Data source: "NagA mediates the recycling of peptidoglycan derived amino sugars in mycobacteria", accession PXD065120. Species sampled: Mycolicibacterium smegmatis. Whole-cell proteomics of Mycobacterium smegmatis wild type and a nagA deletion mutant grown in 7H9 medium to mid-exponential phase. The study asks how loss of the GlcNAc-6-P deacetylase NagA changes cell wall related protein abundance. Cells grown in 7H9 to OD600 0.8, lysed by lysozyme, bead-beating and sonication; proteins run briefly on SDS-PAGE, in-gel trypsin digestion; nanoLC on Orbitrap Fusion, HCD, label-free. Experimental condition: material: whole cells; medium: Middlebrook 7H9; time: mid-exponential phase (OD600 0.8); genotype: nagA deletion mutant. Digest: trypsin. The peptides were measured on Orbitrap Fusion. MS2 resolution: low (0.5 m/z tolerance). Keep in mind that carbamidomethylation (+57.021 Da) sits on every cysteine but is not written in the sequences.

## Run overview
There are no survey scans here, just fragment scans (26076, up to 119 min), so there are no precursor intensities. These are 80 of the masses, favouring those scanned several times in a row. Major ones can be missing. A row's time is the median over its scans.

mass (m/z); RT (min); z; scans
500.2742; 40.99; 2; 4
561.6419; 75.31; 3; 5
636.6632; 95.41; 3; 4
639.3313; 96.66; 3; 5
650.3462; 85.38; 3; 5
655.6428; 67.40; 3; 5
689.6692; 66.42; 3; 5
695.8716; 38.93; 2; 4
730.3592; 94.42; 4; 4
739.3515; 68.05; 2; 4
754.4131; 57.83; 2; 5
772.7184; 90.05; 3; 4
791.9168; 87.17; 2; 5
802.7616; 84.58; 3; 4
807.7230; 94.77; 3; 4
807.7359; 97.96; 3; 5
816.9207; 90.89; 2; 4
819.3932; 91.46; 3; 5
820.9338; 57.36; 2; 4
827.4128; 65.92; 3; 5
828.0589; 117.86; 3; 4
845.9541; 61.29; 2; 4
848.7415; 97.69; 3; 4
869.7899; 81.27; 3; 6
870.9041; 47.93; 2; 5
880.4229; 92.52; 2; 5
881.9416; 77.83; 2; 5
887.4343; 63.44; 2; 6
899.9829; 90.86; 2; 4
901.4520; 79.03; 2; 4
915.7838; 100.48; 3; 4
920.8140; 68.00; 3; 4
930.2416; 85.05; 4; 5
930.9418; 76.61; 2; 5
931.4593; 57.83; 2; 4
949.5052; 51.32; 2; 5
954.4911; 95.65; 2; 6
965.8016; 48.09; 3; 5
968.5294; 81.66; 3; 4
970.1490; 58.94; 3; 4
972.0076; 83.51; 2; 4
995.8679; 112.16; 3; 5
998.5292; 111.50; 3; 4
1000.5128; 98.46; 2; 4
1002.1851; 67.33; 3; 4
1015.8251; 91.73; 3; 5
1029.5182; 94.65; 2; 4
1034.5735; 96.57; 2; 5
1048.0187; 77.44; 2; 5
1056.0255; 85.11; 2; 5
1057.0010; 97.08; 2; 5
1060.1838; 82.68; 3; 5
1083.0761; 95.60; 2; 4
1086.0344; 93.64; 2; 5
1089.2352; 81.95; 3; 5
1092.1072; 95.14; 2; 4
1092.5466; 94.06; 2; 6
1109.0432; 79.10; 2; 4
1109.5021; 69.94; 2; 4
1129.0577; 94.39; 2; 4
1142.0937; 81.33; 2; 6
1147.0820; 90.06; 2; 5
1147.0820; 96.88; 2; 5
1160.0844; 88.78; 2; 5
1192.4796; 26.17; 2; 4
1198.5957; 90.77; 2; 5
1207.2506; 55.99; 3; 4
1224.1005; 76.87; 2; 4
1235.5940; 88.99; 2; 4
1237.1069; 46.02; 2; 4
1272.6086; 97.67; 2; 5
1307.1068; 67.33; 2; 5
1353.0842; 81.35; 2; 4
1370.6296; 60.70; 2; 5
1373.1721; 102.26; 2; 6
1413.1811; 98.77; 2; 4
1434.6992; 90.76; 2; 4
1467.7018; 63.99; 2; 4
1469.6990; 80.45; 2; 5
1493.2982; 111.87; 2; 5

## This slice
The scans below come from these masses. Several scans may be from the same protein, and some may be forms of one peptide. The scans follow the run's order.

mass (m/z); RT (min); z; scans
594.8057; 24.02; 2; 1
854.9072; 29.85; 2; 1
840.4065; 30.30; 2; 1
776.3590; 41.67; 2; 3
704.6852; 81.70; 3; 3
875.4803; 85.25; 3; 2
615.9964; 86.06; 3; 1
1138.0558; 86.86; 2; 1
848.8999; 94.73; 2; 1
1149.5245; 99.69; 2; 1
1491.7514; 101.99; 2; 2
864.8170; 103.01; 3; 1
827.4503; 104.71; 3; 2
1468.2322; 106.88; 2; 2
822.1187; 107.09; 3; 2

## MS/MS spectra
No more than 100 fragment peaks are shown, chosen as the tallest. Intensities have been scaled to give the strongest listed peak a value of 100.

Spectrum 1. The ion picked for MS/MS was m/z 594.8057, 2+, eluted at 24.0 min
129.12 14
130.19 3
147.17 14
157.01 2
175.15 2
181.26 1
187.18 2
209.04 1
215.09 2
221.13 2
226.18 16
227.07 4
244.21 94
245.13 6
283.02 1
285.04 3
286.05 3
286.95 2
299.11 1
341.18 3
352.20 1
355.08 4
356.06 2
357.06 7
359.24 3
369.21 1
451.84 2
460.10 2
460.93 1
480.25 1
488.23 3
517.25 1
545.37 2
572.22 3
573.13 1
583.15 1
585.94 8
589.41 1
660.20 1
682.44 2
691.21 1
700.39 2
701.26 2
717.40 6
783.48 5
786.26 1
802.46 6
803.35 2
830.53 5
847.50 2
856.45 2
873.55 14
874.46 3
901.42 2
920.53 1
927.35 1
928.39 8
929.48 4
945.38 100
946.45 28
Fragment matches: 147.17 y1, 244.21 y2, 488.23 b4, 717.40 b7, 945.38 b9, 226.18 y2-H2O, 572.22 b5-NH3, 928.39 b9-NH3, 802.46 a8, 129.12 a1 or y1-H2O, 585.94 precursor-H2O++, 929.48 b9-NH3 isotope, 946.45 b9 isotope
Best hit: RAMETAGLDPK
Chance of being right: 99%
Other possibilities: n/a
Source protein: 3-oxoacyl-(Acyl-carrier-protein) synthase 1 KasA (kasA, I7FPP0)

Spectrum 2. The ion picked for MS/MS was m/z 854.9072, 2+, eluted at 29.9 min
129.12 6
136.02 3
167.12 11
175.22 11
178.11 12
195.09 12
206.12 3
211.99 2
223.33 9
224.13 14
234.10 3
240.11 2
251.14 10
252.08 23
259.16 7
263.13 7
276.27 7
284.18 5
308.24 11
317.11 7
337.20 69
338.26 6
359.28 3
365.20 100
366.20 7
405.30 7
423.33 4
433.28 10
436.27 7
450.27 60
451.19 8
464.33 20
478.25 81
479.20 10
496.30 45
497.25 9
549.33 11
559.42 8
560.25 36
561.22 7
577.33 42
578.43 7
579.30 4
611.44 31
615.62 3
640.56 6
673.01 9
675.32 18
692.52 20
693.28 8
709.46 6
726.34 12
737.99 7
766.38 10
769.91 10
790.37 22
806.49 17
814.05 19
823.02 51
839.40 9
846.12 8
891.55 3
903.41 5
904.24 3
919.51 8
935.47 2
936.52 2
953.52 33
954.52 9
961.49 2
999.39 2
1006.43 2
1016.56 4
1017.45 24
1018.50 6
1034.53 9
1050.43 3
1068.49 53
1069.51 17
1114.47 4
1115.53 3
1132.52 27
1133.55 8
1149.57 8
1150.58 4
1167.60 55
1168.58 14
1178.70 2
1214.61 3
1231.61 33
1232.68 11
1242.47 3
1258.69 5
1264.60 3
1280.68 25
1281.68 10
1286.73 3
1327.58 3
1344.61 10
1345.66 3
Fragment matches: 175.22 y1, 276.27 y2, 423.33 y3, 560.25 y4, 675.32 y5, 790.37 y6, 903.41 y7, 1017.45 y8, 1132.52 y9, 1231.61 y10, 1344.61 y11, 673.01 y11++, 769.91 y13++, 365.20 b4, 478.25 b5, 577.33 b6, 692.52 b7, 806.49 b8, 919.51 b9, 1034.53 b10, 1149.57 b11, 1286.73 b12, 259.16 y2-NH3, 405.30 y3-H2O, 999.39 y8-H2O, 1114.47 y9-H2O, 1214.61 y10-NH3, 1327.58 y11-NH3, 559.42 b6-H2O, 1016.56 b10-H2O, 337.20 a4, 450.27 a5, 549.33 a6, 891.55 a9, 1258.69 a12, 846.12 precursor-H2O++, 366.20 b4 isotope, 479.20 b5 isotope, 561.22 y4 isotope, 578.43 b6 isotope, 904.24 y7 isotope, 1018.50 y8 isotope, 1133.55 y9 isotope, 1150.58 b11 isotope, 1232.68 y10 isotope, 1345.66 y11 isotope
Best hit: IGGHLVDNIDDHM[Oxidation]TR
Chance of being right: 99%
Other possibilities: n/a
Source protein: 3-oxoacyl-(Acyl-carrier-protein) synthase 1 KasA (kasA, I7FPP0)

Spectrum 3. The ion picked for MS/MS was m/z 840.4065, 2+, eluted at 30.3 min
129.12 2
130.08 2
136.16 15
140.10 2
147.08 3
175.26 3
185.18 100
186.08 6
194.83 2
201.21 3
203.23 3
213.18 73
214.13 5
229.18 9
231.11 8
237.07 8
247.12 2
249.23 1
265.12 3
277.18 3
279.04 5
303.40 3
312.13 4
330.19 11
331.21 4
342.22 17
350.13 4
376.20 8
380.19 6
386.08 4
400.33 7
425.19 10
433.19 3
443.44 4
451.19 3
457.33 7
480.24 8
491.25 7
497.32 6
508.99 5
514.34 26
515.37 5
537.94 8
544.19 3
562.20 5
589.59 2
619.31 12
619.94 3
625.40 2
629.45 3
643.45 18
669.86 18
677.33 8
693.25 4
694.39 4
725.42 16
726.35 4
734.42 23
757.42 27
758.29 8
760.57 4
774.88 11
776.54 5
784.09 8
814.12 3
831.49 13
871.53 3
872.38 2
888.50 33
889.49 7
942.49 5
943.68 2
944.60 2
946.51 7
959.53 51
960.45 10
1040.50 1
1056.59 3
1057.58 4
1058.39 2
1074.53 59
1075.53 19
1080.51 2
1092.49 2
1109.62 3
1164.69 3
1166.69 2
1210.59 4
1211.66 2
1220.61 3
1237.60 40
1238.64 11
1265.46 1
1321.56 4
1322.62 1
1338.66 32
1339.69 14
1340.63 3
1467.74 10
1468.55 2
Fragment matches: 147.08 y1, 400.33 y3, 457.33 y4, 514.34 y5, 643.45 y6, 757.42 y7, 888.50 y8, 959.53 y9, 480.24 y9++, 1074.53 y10, 537.94 y10++, 1237.60 y11, 619.31 y11++, 1338.66 y12, 669.86 y12++, 1467.74 y13, 734.42 y13++, 784.09 y14++, 213.18 b2, 342.22 b3, 129.12 y1-H2O, 130.08 y1-NH3, 497.32 y5-NH3, 625.40 y6-H2O, 871.53 y8-NH3, 942.49 y9-NH3, 1056.59 y10-H2O, 1057.58 y10-NH3, 1220.61 y11-NH3, 1321.56 y12-NH3, 725.42 y13-H2O++, 774.88 y14-H2O++, 425.19 b4-H2O, 185.18 a2, 831.49 precursor-H2O++, 136.16 Imm-Y, 515.37 y5 isotope, 758.29 y7 isotope, 889.49 y8 isotope, 943.68 y9-NH3 isotope, 960.45 y9 isotope, 1058.39 y10-NH3 isotope, 1075.53 y10 isotope, 1238.64 y11 isotope, 1322.62 y12-NH3 isotope, 1339.69 y12 isotope, 1468.55 y13 isotope
Best hit: IVETYDAMNEGGPRK
Chance of being right: 99%
Other possibilities: n/a
Source protein: 3-oxoacyl-(Acyl-carrier-protein) synthase 1 KasA (kasA, I7FPP0)

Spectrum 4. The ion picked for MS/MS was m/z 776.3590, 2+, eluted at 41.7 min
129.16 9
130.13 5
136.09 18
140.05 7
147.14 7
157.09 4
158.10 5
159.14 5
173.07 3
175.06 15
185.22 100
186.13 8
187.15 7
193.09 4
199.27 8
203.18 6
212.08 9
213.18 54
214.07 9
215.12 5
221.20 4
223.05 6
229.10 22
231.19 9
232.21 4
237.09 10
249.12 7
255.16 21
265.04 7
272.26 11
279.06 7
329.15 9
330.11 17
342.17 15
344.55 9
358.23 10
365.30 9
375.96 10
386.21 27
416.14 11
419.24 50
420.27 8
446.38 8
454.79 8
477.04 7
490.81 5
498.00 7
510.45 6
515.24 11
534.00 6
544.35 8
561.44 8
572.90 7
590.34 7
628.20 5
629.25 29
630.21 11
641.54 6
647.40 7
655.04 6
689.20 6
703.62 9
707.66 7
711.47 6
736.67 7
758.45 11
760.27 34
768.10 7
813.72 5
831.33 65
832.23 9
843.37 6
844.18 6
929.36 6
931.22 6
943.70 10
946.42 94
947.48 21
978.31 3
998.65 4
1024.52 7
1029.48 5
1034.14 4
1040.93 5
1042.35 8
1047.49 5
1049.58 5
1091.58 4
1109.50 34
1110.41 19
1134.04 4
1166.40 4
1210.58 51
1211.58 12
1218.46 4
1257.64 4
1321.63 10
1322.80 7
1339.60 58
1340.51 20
Against scan 3, the neutral mass is about 128.10 Da lighter. Shared peaks include that scan's b2 and b3. Moved by the same mass: scan 3's y3 to 272.26 (y2 here), y4 to 329.15 (y3 here), y5 to 386.21 (y4 here), y6 to 515.24 (y5 here), y7 to 629.25 (y6 here).
Fragment matches: 175.06 y1, 272.26 y2, 329.15 y3, 386.21 y4, 515.24 y5, 629.25 y6, 760.27 y7, 831.33 y8, 416.14 y8++, 946.42 y9, 1109.50 y10, 1210.58 y11, 1339.60 y12, 213.18 b2, 342.17 b3, 1166.40 b10, 157.09 y1-H2O, 158.10 y1-NH3, 255.16 y2-NH3, 929.36 y9-NH3, 1321.63 y12-H2O, 185.22 a2, 136.09 Imm-Y, 630.21 y6 isotope, 832.23 y8 isotope, 947.48 y9 isotope, 1110.41 y10 isotope, 1211.58 y11 isotope, 1322.80 y12-H2O isotope, 1340.51 y12 isotope
Best hit: IVETYDAMNEGGPR
Chance of being right: 99%
Other possibilities: n/a
Source protein: 3-oxoacyl-(Acyl-carrier-protein) synthase 1 KasA (kasA, I7FPP0)

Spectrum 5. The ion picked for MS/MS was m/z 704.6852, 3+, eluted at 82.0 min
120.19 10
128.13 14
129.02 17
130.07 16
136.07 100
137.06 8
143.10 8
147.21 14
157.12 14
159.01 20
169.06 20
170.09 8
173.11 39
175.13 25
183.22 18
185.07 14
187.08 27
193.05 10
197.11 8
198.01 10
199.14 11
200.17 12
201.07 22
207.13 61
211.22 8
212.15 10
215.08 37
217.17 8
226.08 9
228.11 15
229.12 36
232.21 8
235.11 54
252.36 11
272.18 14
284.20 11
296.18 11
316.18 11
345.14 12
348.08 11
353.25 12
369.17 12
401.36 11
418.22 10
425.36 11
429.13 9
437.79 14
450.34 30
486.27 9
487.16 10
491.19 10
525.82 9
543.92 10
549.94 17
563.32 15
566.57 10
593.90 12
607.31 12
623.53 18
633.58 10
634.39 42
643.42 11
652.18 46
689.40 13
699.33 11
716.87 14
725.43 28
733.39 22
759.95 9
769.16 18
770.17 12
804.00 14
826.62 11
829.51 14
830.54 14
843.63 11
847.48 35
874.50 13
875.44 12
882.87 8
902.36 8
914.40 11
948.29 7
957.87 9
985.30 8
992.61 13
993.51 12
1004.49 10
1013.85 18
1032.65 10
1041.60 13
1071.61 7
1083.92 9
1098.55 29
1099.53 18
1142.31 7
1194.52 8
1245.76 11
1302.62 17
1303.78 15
Fragment matches: 175.13 y1, 232.21 y2, 450.34 y4, 563.32 y5, 634.39 y6, 733.39 y7, 847.48 y8, 1041.60 y10, 1098.55 y11, 549.94 y11++, 1245.76 y12, 623.53 y12++, 1302.62 y13, 652.18 y13++, 725.43 y14++, 769.16 y15++, 882.87 y17++, 235.11 b2, 1071.61 b10, 633.58 b12++, 157.12 y1-H2O, 215.08 y2-NH3, 829.51 y8-H2O, 217.17 b2-H2O, 207.13 a2, 348.08 b3 or y10+++, 120.19 Imm-F, 136.07 Imm-Y, 1099.53 y11 isotope, 1303.78 y13 isotope
Best hit: YAINNSFGFGGHNVALAFGR
Chance of being right: 99%
Other possibilities: n/a
Source protein: 3-oxoacyl-(Acyl-carrier-protein) synthase 1 KasA (kasA, I7FPP0)

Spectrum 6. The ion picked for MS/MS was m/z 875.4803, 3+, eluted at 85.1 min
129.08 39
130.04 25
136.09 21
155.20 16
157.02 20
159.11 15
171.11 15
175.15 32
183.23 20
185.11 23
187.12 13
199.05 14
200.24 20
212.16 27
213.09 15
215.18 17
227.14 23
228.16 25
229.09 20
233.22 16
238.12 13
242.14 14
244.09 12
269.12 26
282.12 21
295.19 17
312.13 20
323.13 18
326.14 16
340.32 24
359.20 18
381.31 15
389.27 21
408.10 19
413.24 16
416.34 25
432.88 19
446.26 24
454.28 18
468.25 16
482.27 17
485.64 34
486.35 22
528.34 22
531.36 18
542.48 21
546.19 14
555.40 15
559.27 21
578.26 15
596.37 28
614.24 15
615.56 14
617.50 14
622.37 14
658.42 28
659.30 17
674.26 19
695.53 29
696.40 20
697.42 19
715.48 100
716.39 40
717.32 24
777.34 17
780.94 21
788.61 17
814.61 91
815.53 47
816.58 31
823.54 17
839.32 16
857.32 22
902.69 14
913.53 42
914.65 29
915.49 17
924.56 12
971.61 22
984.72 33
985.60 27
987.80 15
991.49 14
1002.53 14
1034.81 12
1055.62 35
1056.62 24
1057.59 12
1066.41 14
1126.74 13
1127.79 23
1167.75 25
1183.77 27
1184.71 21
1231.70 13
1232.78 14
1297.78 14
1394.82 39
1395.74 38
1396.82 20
Fragment matches: 175.15 y1, 416.34 y4, 658.42 y6, 715.48 y7, 814.61 y8, 913.53 y9, 984.72 y10, 1055.62 y11, 1126.74 y12, 1183.77 y13, 1297.78 y14, 1394.82 y15, 228.16 b2, 596.37 b6, 695.53 b7, 823.54 b8, 485.64 b9++, 542.48 b10++, 200.24 a2, 528.34 y5-NH3 or y11++, 716.39 y7 isotope, 815.53 y8 isotope, 914.65 y9 isotope, 985.60 y10 isotope, 1056.62 y11 isotope, 1184.71 y13 isotope, 1395.74 y15 isotope
Best hit: KVSPLAVQM[Oxidation]IM[Oxidation]PNGAAAVVGLELGAR
Chance of being right: 99%
Other possibilities: n/a
Source protein: 3-oxoacyl-(Acyl-carrier-protein) synthase 1 KasA (kasA, I7FPP0)

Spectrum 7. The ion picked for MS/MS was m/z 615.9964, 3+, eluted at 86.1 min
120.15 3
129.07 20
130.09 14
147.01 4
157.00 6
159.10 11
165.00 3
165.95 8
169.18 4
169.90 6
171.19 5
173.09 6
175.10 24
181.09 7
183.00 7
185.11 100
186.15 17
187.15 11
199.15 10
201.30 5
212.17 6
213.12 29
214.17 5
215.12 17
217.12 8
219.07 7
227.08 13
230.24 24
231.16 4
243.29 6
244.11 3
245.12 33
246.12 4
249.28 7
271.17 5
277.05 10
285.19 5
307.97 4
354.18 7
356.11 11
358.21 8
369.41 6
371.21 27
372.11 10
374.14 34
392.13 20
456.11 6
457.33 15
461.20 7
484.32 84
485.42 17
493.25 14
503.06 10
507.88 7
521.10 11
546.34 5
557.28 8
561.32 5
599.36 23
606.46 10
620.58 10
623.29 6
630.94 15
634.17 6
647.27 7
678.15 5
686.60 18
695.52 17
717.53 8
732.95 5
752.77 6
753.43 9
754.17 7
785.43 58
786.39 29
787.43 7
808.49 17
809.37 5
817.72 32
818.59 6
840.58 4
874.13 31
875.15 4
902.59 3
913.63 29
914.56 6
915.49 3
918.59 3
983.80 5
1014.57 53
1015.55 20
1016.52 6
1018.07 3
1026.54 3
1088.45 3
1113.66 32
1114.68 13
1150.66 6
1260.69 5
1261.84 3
Fragment matches: 175.10 y1, 371.21 y3, 484.32 y4, 599.36 y5, 785.43 y6, 913.63 y7, 1014.57 y8, 507.88 y8++, 1113.66 y9, 557.28 y9++, 1260.69 y10, 630.94 y10++, 695.52 y11++, 817.72 y13++, 874.13 y14++, 213.12 b2, 354.18 y3-NH3, 686.60 y11-H2O++, 808.49 y13-H2O++, 185.11 a2, 457.33 b4 or y7++, 120.15 Imm-F, 159.10 Imm-W, 372.11 y3 isotope, 485.42 y4 isotope, 786.39 y6 isotope, 914.56 y7 isotope, 1015.55 y8 isotope, 1114.68 y9 isotope, 1261.84 y10 isotope
Best hit: VLEDEFVTKWDLPVR
Chance of being right: 99%
Other possibilities: n/a
Source protein: 3-oxoacyl-(Acyl-carrier-protein) synthase 1 KasA (kasA, I7FPP0)

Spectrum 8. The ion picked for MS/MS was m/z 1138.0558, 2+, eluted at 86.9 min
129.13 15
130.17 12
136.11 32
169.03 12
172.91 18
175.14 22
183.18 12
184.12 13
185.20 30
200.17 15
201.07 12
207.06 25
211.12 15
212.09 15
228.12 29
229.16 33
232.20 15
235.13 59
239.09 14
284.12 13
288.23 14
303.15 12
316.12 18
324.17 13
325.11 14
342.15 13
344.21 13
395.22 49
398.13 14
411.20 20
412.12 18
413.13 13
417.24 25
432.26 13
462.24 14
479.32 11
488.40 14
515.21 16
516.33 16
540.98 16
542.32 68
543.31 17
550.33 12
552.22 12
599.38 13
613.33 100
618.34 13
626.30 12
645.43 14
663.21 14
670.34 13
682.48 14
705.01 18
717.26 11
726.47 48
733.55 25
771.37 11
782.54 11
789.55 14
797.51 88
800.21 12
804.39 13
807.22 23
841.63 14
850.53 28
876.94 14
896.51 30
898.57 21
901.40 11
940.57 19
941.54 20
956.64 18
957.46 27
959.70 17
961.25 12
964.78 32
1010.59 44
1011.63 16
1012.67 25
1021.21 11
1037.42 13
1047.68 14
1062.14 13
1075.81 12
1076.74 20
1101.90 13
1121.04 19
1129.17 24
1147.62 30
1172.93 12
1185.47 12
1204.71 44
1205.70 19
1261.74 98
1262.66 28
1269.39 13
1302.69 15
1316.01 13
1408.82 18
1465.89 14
Against scan 5, the neutral mass is about 163.06 Da heavier. Shared peaks include scan 5's b2. Moved by the same mass: that scan's y2 to 395.22 (y3 here), y4 to 613.33 (y5 here), y5 to 726.47 (y6 here), y6 to 797.51 (y7 here), y7 to 896.51 (y8 here).
Fragment matches: 395.22 y3, 542.32 y4, 613.33 y5, 726.47 y6, 797.51 y7, 896.51 y8, 1010.59 y9, 1147.62 y10, 1204.71 y11, 1261.74 y12, 1408.82 y13, 705.01 y13++, 1465.89 y14, 733.55 y14++, 964.78 y18++, 1021.21 y19++, 235.13 b2, 462.24 b4, 663.21 b6, 645.43 b6-H2O, 207.06 a2, 850.53 y16++ or b8-NH3, 1129.17 precursor-H2O++, 543.31 y4 isotope, 1011.63 y9 isotope, 1205.70 y11 isotope, 1262.66 y12 isotope
Best hit: YAINNSFGFGGHNVALAFGRY
Chance of being right: 99%
Other possibilities: n/a
Source protein: 3-oxoacyl-(Acyl-carrier-protein) synthase 1 KasA (kasA, I7FPP0)

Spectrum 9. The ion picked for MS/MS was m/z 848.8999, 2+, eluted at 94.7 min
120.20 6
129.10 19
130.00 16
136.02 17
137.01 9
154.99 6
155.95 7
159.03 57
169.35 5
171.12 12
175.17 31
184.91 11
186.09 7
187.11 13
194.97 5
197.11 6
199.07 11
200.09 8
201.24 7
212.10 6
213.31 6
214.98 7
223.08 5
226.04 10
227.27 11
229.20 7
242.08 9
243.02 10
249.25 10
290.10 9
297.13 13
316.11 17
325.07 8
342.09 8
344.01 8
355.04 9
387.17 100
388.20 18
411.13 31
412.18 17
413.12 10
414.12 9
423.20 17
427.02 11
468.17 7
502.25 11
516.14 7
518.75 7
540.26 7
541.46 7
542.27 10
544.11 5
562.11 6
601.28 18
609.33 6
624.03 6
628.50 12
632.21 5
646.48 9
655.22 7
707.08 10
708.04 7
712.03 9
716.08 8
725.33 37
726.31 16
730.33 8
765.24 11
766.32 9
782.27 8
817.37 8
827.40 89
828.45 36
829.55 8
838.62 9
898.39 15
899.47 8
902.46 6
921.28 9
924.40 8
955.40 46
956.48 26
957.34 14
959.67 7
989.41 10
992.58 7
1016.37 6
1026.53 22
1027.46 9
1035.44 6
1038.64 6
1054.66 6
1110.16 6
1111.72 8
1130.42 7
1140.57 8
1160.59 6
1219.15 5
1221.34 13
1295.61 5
Fragment matches: 175.17 y1, 290.10 y2, 387.17 y3, 502.25 y4, 601.28 y5, 730.33 y6, 827.40 y7, 898.39 y8, 955.40 y9, 1026.53 y10, 1140.57 y11, 242.08 b2, 411.13 b3-NH3, 540.26 b4-NH3, 725.33 b6-NH3, 782.27 b7-NH3, 159.03 Imm-W, 388.20 y3 isotope, 726.31 b6-NH3 isotope, 828.45 y7 isotope, 899.47 y8 isotope, 956.48 y9 isotope, 1027.46 y10 isotope
Best hit: QLWENAGAPEVDPDR
Chance of being right: 99%
Other possibilities: n/a
Source protein: 3-oxoacyl-(Acyl-carrier-protein) synthase 1 KasA (kasA, I7FPP0)

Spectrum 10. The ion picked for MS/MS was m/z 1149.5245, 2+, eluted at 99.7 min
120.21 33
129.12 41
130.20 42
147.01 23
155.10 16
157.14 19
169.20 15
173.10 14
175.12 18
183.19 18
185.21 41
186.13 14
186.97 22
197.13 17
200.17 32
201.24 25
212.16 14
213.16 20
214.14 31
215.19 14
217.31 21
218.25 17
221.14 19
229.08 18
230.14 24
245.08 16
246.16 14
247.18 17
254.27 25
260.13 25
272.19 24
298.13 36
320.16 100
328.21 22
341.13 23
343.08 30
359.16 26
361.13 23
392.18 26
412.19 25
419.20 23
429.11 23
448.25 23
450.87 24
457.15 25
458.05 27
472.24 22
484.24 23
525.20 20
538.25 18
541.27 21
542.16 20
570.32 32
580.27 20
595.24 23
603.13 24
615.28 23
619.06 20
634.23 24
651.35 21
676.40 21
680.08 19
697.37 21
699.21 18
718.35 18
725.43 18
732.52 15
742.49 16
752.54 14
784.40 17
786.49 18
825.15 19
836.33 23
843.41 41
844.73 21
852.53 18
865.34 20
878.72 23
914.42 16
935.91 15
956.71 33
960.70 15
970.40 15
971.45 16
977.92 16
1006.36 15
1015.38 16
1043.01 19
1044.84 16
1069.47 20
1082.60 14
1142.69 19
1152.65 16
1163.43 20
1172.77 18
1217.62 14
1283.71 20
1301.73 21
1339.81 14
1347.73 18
Fragment matches: 147.01 y1, 484.24 y4, 843.41 y7, 956.71 y8, 1069.47 y9, 1347.73 y11, 173.10 b2, 320.16 b3, 419.20 b4, 752.54 b7, 1082.60 b11, 129.12 y1-H2O, 130.20 y1-NH3, 200.17 y2-H2O, 697.37 y6-NH3, 155.10 b2-H2O, 538.25 a5, 595.24 a6 or y5-H2O, 120.21 Imm-F
Best hit: DGFVFGEAGAMM[Oxidation]IIETEEHAK
Chance of being right: 70%
Other possibilities: DGFVFGEAGAM[Oxidation]MIIETEEHAK (30%)
Source protein: 3-oxoacyl-(Acyl-carrier-protein) synthase 1 KasA (kasA, I7FPP0)

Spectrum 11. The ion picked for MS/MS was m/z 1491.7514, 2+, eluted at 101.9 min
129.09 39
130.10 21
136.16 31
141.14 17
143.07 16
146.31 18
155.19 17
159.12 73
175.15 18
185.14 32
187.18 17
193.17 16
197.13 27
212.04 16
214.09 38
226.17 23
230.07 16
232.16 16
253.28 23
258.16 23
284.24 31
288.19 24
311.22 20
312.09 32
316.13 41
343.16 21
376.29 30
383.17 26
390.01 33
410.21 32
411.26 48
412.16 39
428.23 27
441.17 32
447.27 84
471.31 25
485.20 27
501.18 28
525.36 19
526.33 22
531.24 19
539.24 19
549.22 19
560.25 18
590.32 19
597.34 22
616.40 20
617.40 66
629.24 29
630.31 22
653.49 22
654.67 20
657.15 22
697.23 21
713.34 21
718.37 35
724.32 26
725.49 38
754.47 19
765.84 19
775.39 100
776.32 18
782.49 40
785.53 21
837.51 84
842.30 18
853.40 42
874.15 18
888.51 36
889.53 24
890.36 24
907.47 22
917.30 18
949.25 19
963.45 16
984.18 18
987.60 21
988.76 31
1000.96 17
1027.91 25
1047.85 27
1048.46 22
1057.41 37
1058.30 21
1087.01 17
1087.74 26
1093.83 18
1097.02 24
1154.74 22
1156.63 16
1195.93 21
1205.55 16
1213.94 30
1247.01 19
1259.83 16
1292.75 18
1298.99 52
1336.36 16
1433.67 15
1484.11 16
Fragment matches: 390.01 y4, 447.27 y5, 560.25 y6, 617.40 y7, 718.37 y8, 775.39 y9, 888.51 y10, 987.60 y11, 1057.41 y21++, 1156.63 y24++, 428.23 b3, 129.09 y1-H2O, 258.16 y2-H2O, 316.13 y3-NH3, 410.21 b3-H2O, 411.26 b3-NH3, 539.24 b4-H2O, 724.32 b6-H2O, 853.40 b8-NH3, 214.09 a2, 159.12 Imm-W, 776.32 y9 isotope, 889.53 y10 isotope
Best hit: QLWENAGAPEVDPDRFAVVIGTGLGGGEK
Chance of being right: 99%
Other possibilities: n/a
Source protein: 3-oxoacyl-(Acyl-carrier-protein) synthase 1 KasA (kasA, I7FPP0)

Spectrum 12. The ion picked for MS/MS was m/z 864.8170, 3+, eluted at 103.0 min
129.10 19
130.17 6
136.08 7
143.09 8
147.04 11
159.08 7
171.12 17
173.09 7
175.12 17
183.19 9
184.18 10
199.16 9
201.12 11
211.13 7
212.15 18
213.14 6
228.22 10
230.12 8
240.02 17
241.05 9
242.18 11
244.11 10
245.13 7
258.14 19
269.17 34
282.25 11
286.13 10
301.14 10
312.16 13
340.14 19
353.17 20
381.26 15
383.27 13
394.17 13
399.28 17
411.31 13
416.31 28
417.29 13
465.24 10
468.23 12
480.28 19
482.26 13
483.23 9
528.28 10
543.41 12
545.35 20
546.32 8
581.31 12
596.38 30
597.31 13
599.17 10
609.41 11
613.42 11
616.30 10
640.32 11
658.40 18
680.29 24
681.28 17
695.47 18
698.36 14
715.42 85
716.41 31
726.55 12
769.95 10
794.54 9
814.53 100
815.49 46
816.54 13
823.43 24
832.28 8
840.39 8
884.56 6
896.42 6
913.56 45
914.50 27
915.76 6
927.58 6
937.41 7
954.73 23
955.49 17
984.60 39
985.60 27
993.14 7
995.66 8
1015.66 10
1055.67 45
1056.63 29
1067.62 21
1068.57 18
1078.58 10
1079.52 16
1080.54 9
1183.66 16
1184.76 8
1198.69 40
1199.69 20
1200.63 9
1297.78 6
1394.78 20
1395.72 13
Relative to scan 6, the neutral mass is about 31.99 Da lighter. Shared peaks include that scan's y7, y8, y9, y10, y11, y13, y14 and y15.
Fragment matches: 175.12 y1, 416.31 y4, 545.35 y5, 658.40 y6, 715.42 y7, 814.53 y8, 913.56 y9, 984.60 y10, 1055.67 y11, 1183.66 y13, 1297.78 y14, 1394.78 y15, 228.22 b2, 596.38 b6, 695.47 b7, 823.43 b8, 1067.62 b10, 1198.69 b11, 840.39 b17++, 286.13 y3-NH3, 399.28 y4-NH3, 211.13 b2-NH3, 1015.66 b21-H2O++, 528.28 y5-NH3 or y11++, 698.36 y7-NH3 or y15++, 546.32 y5 isotope, 597.31 b6 isotope, 716.41 y7 isotope, 815.49 y8 isotope, 914.50 y9 isotope, 985.60 y10 isotope, 1056.63 y11 isotope, 1184.76 y13 isotope, 1199.69 b11 isotope, 1395.72 y15 isotope
Best hit: KVSPLAVQMIMPNGAAAVVGLELGAR
Chance of being right: 98%
Other possibilities: n/a
Source protein: 3-oxoacyl-(Acyl-carrier-protein) synthase 1 KasA (kasA, I7FPP0)

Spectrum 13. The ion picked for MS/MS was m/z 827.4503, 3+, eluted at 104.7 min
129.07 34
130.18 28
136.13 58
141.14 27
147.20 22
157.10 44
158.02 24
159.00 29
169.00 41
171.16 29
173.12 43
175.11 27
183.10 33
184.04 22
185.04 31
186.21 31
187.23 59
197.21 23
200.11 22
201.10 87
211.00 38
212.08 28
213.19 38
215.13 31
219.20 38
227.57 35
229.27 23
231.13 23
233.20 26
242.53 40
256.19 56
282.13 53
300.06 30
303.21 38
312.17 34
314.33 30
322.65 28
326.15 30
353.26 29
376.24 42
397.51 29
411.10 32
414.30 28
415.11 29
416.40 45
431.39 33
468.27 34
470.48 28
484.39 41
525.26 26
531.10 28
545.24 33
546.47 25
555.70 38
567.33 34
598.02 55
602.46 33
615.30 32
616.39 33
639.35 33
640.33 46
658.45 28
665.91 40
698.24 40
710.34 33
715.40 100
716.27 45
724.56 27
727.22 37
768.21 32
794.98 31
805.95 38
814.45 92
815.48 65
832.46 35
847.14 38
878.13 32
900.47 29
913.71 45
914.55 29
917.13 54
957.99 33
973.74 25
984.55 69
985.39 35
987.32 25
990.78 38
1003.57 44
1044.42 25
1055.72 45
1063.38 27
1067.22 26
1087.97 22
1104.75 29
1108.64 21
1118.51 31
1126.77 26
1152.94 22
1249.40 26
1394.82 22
Compared with scan 6, this peptide measures about 144.09 Da lighter. The peaks in common include that scan's y6, y7, y8, y9, y10, y11, y12 and y15.
Fragment matches: 175.11 y1, 303.21 y3, 416.40 y4, 545.24 y5, 658.45 y6, 715.40 y7, 814.45 y8, 913.71 y9, 984.55 y10, 1055.72 y11, 1126.77 y12, 1394.82 y15, 698.24 y15++, 957.99 y19++, 187.23 b2, 397.51 b4, 468.27 b5, 567.33 b6, 1118.51 b23++, 229.27 y2-NH3, 256.19 a3, 716.27 y7 isotope, 914.55 y9 isotope, 985.39 y10 isotope
Best hit: VSPLAVQMIM[Oxidation]PNGAAAVVGLELGAR
Chance of being right: 55%
Other possibilities: VSPLAVQM[Oxidation]IMPNGAAAVVGLELGAR (45%)
Source protein: 3-oxoacyl-(Acyl-carrier-protein) synthase 1 KasA (kasA, I7FPP0)

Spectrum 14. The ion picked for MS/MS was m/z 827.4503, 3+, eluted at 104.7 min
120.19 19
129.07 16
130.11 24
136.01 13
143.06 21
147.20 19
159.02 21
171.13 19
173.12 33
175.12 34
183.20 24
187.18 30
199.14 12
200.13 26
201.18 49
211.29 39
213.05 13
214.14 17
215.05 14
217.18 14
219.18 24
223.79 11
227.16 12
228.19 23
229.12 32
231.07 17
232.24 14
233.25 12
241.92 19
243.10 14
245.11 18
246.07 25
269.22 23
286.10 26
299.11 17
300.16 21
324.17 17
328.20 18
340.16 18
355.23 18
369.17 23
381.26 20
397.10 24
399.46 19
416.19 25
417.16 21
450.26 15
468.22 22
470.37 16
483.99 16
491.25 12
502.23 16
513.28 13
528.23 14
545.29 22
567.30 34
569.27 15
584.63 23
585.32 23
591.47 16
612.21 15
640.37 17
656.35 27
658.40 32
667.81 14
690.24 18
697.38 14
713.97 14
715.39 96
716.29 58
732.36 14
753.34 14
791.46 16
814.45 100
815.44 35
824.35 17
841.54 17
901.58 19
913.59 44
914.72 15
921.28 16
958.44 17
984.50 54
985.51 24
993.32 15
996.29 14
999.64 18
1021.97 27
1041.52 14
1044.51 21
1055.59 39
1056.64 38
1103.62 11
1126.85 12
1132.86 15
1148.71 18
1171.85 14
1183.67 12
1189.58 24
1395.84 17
Against scan 6, the neutral mass is about 144.09 Da lighter. Recurring here: scan 6's y1, y4, y6, y7, y8, y9, y10 and y11.
Fragment matches: 175.12 y1, 246.07 y2, 416.19 y4, 545.29 y5, 658.40 y6, 715.39 y7, 814.45 y8, 913.59 y9, 984.50 y10, 1055.59 y11, 187.18 b2, 468.22 b5, 567.30 b6, 229.12 y2-NH3, 286.10 y3-NH3, 697.38 y7-H2O, 450.26 b5-H2O, 369.17 a4, 528.23 y5-NH3 or y11++, 1183.67 y13 or b11, 716.29 y7 isotope, 815.44 y8 isotope, 914.72 y9 isotope, 985.51 y10 isotope
Best hit: VSPLAVQMIM[Oxidation]PNGAAAVVGLELGAR
Chance of being right: 50%
Other possibilities: VSPLAVQM[Oxidation]IMPNGAAAVVGLELGAR (45%)
Source protein: 3-oxoacyl-(Acyl-carrier-protein) synthase 1 KasA (kasA, I7FPP0)

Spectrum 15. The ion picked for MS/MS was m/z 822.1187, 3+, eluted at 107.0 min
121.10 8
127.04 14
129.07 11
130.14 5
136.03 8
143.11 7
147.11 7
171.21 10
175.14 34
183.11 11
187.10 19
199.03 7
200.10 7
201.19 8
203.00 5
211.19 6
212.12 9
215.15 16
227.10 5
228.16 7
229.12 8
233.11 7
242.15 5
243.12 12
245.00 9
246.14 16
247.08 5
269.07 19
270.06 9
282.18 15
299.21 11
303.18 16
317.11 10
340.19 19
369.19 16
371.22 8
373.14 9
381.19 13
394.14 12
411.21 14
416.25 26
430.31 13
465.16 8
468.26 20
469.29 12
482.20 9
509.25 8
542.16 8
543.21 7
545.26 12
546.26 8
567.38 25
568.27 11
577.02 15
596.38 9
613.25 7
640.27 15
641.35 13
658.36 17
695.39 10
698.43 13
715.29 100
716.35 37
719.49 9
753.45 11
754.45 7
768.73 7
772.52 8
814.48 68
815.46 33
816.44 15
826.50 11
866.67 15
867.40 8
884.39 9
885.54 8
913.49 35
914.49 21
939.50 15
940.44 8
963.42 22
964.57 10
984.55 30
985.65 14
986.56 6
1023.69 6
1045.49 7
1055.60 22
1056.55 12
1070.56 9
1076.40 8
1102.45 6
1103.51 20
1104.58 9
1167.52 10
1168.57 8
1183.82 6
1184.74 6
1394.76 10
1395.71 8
Relative to scan 12, this peptide measures about 128.09 Da lighter. The peaks in common include that scan's y5, y6, y7, y8, y9, y10, y11 and y15. Moved by the same mass: that scan's b6 to 468.26 (b5 here), b7 to 567.38 (b6 here), b8 to 695.39 (b7 here), b10 to 939.50 (b9 here), b11 to 1070.56 (b10 here).
Fragment matches: 175.14 y1, 246.14 y2, 303.18 y3, 416.25 y4, 545.26 y5, 658.36 y6, 715.29 y7, 814.48 y8, 913.49 y9, 984.55 y10, 1055.60 y11, 1394.76 y15, 187.10 b2, 468.26 b5, 567.38 b6, 695.39 b7, 826.50 b8, 939.50 b9, 1070.56 b10, 1167.52 b11, 228.16 y2-H2O, 229.12 y2-NH3, 866.67 b18-H2O++, 369.19 a4, 568.27 b6 isotope, 716.35 y7 isotope, 815.46 y8 isotope, 914.49 y9 isotope, 940.44 b9 isotope, 985.65 y10 isotope, 1056.55 y11 isotope, 1168.57 b11 isotope, 1395.71 y15 isotope
Best hit: VSPLAVQMIMPNGAAAVVGLELGAR
Chance of being right: 99%
Other possibilities: n/a
Source protein: 3-oxoacyl-(Acyl-carrier-protein) synthase 1 KasA (kasA, I7FPP0)

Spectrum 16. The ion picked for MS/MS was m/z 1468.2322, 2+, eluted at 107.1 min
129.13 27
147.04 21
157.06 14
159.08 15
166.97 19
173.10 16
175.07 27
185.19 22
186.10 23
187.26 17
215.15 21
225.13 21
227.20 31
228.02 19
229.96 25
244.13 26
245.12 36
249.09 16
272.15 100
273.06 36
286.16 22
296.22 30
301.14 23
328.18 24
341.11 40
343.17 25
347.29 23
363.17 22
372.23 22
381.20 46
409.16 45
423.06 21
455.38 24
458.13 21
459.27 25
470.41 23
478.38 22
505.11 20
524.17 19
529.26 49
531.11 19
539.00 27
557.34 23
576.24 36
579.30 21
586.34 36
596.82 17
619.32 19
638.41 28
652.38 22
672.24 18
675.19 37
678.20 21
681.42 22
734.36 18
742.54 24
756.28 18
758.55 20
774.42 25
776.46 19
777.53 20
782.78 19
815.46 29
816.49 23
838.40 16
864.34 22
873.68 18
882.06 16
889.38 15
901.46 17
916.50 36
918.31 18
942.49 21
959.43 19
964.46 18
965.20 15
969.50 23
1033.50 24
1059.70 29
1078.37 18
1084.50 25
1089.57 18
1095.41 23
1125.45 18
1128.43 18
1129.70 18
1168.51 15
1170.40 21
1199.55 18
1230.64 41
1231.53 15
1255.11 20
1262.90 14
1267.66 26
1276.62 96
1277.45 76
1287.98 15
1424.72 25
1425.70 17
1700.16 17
Fragment matches: 175.07 y1, 458.13 y4, 529.26 y5, 969.50 y9, 1084.50 y10, 1276.62 y23++, 173.10 b2, 579.30 b6, 1199.55 b11, 157.06 y1-H2O, 838.40 y8-H2O, 889.38 b9-H2O, 244.13 a3, 652.38 a7, 272.15 y2 or b3
Best hit: DGVIPPTLNYETPDPEIDLDIVAGEPR
Chance of being right: 90%
Other possibilities: n/a
Source protein: 3-oxoacyl-(Acyl-carrier-protein) synthase 1 KasA (kasA, I7FPP0)

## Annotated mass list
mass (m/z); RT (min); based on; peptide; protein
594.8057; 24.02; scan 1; RAMETAGLDPK; kasA
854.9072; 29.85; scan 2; IGGHLVDNIDDHM[Oxidation]TR; kasA
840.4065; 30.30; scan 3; IVETYDAMNEGGPRK; kasA
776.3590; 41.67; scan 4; IVETYDAMNEGGPR; kasA
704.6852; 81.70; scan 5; YAINNSFGFGGHNVALAFGR; kasA
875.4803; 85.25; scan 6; KVSPLAVQM[Oxidation]IM[Oxidation]PNGAAAVVGLELGAR; kasA
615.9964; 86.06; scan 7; VLEDEFVTKWDLPVR; kasA
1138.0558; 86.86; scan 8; YAINNSFGFGGHNVALAFGRY; kasA
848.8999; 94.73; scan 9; QLWENAGAPEVDPDR; kasA
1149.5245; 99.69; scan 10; DGFVFGEAGAMM[Oxidation]IIETEEHAK (site uncertain); kasA
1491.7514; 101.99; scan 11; QLWENAGAPEVDPDRFAVVIGTGLGGGEK; kasA
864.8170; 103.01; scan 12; KVSPLAVQMIMPNGAAAVVGLELGAR; kasA
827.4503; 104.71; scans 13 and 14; VSPLAVQMIM[Oxidation]PNGAAAVVGLELGAR (site uncertain); kasA
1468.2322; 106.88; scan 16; DGVIPPTLNYETPDPEIDLDIVAGEPR; kasA
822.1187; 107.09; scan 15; VSPLAVQMIMPNGAAAVVGLELGAR; kasA

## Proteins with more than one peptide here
- Scans 1, 2, 3, 4, 5, 6, 7, 8, 9, 10, 11, 12, 13, 14, 15 and 16: 13 peptides of 3-oxoacyl-(Acyl-carrier-protein) synthase 1 KasA (kasA, I7FPP0). These scans cover residues 45-74, 93-161, 235-255, 293-303, 364-390 and 396-416 of its 416 residues.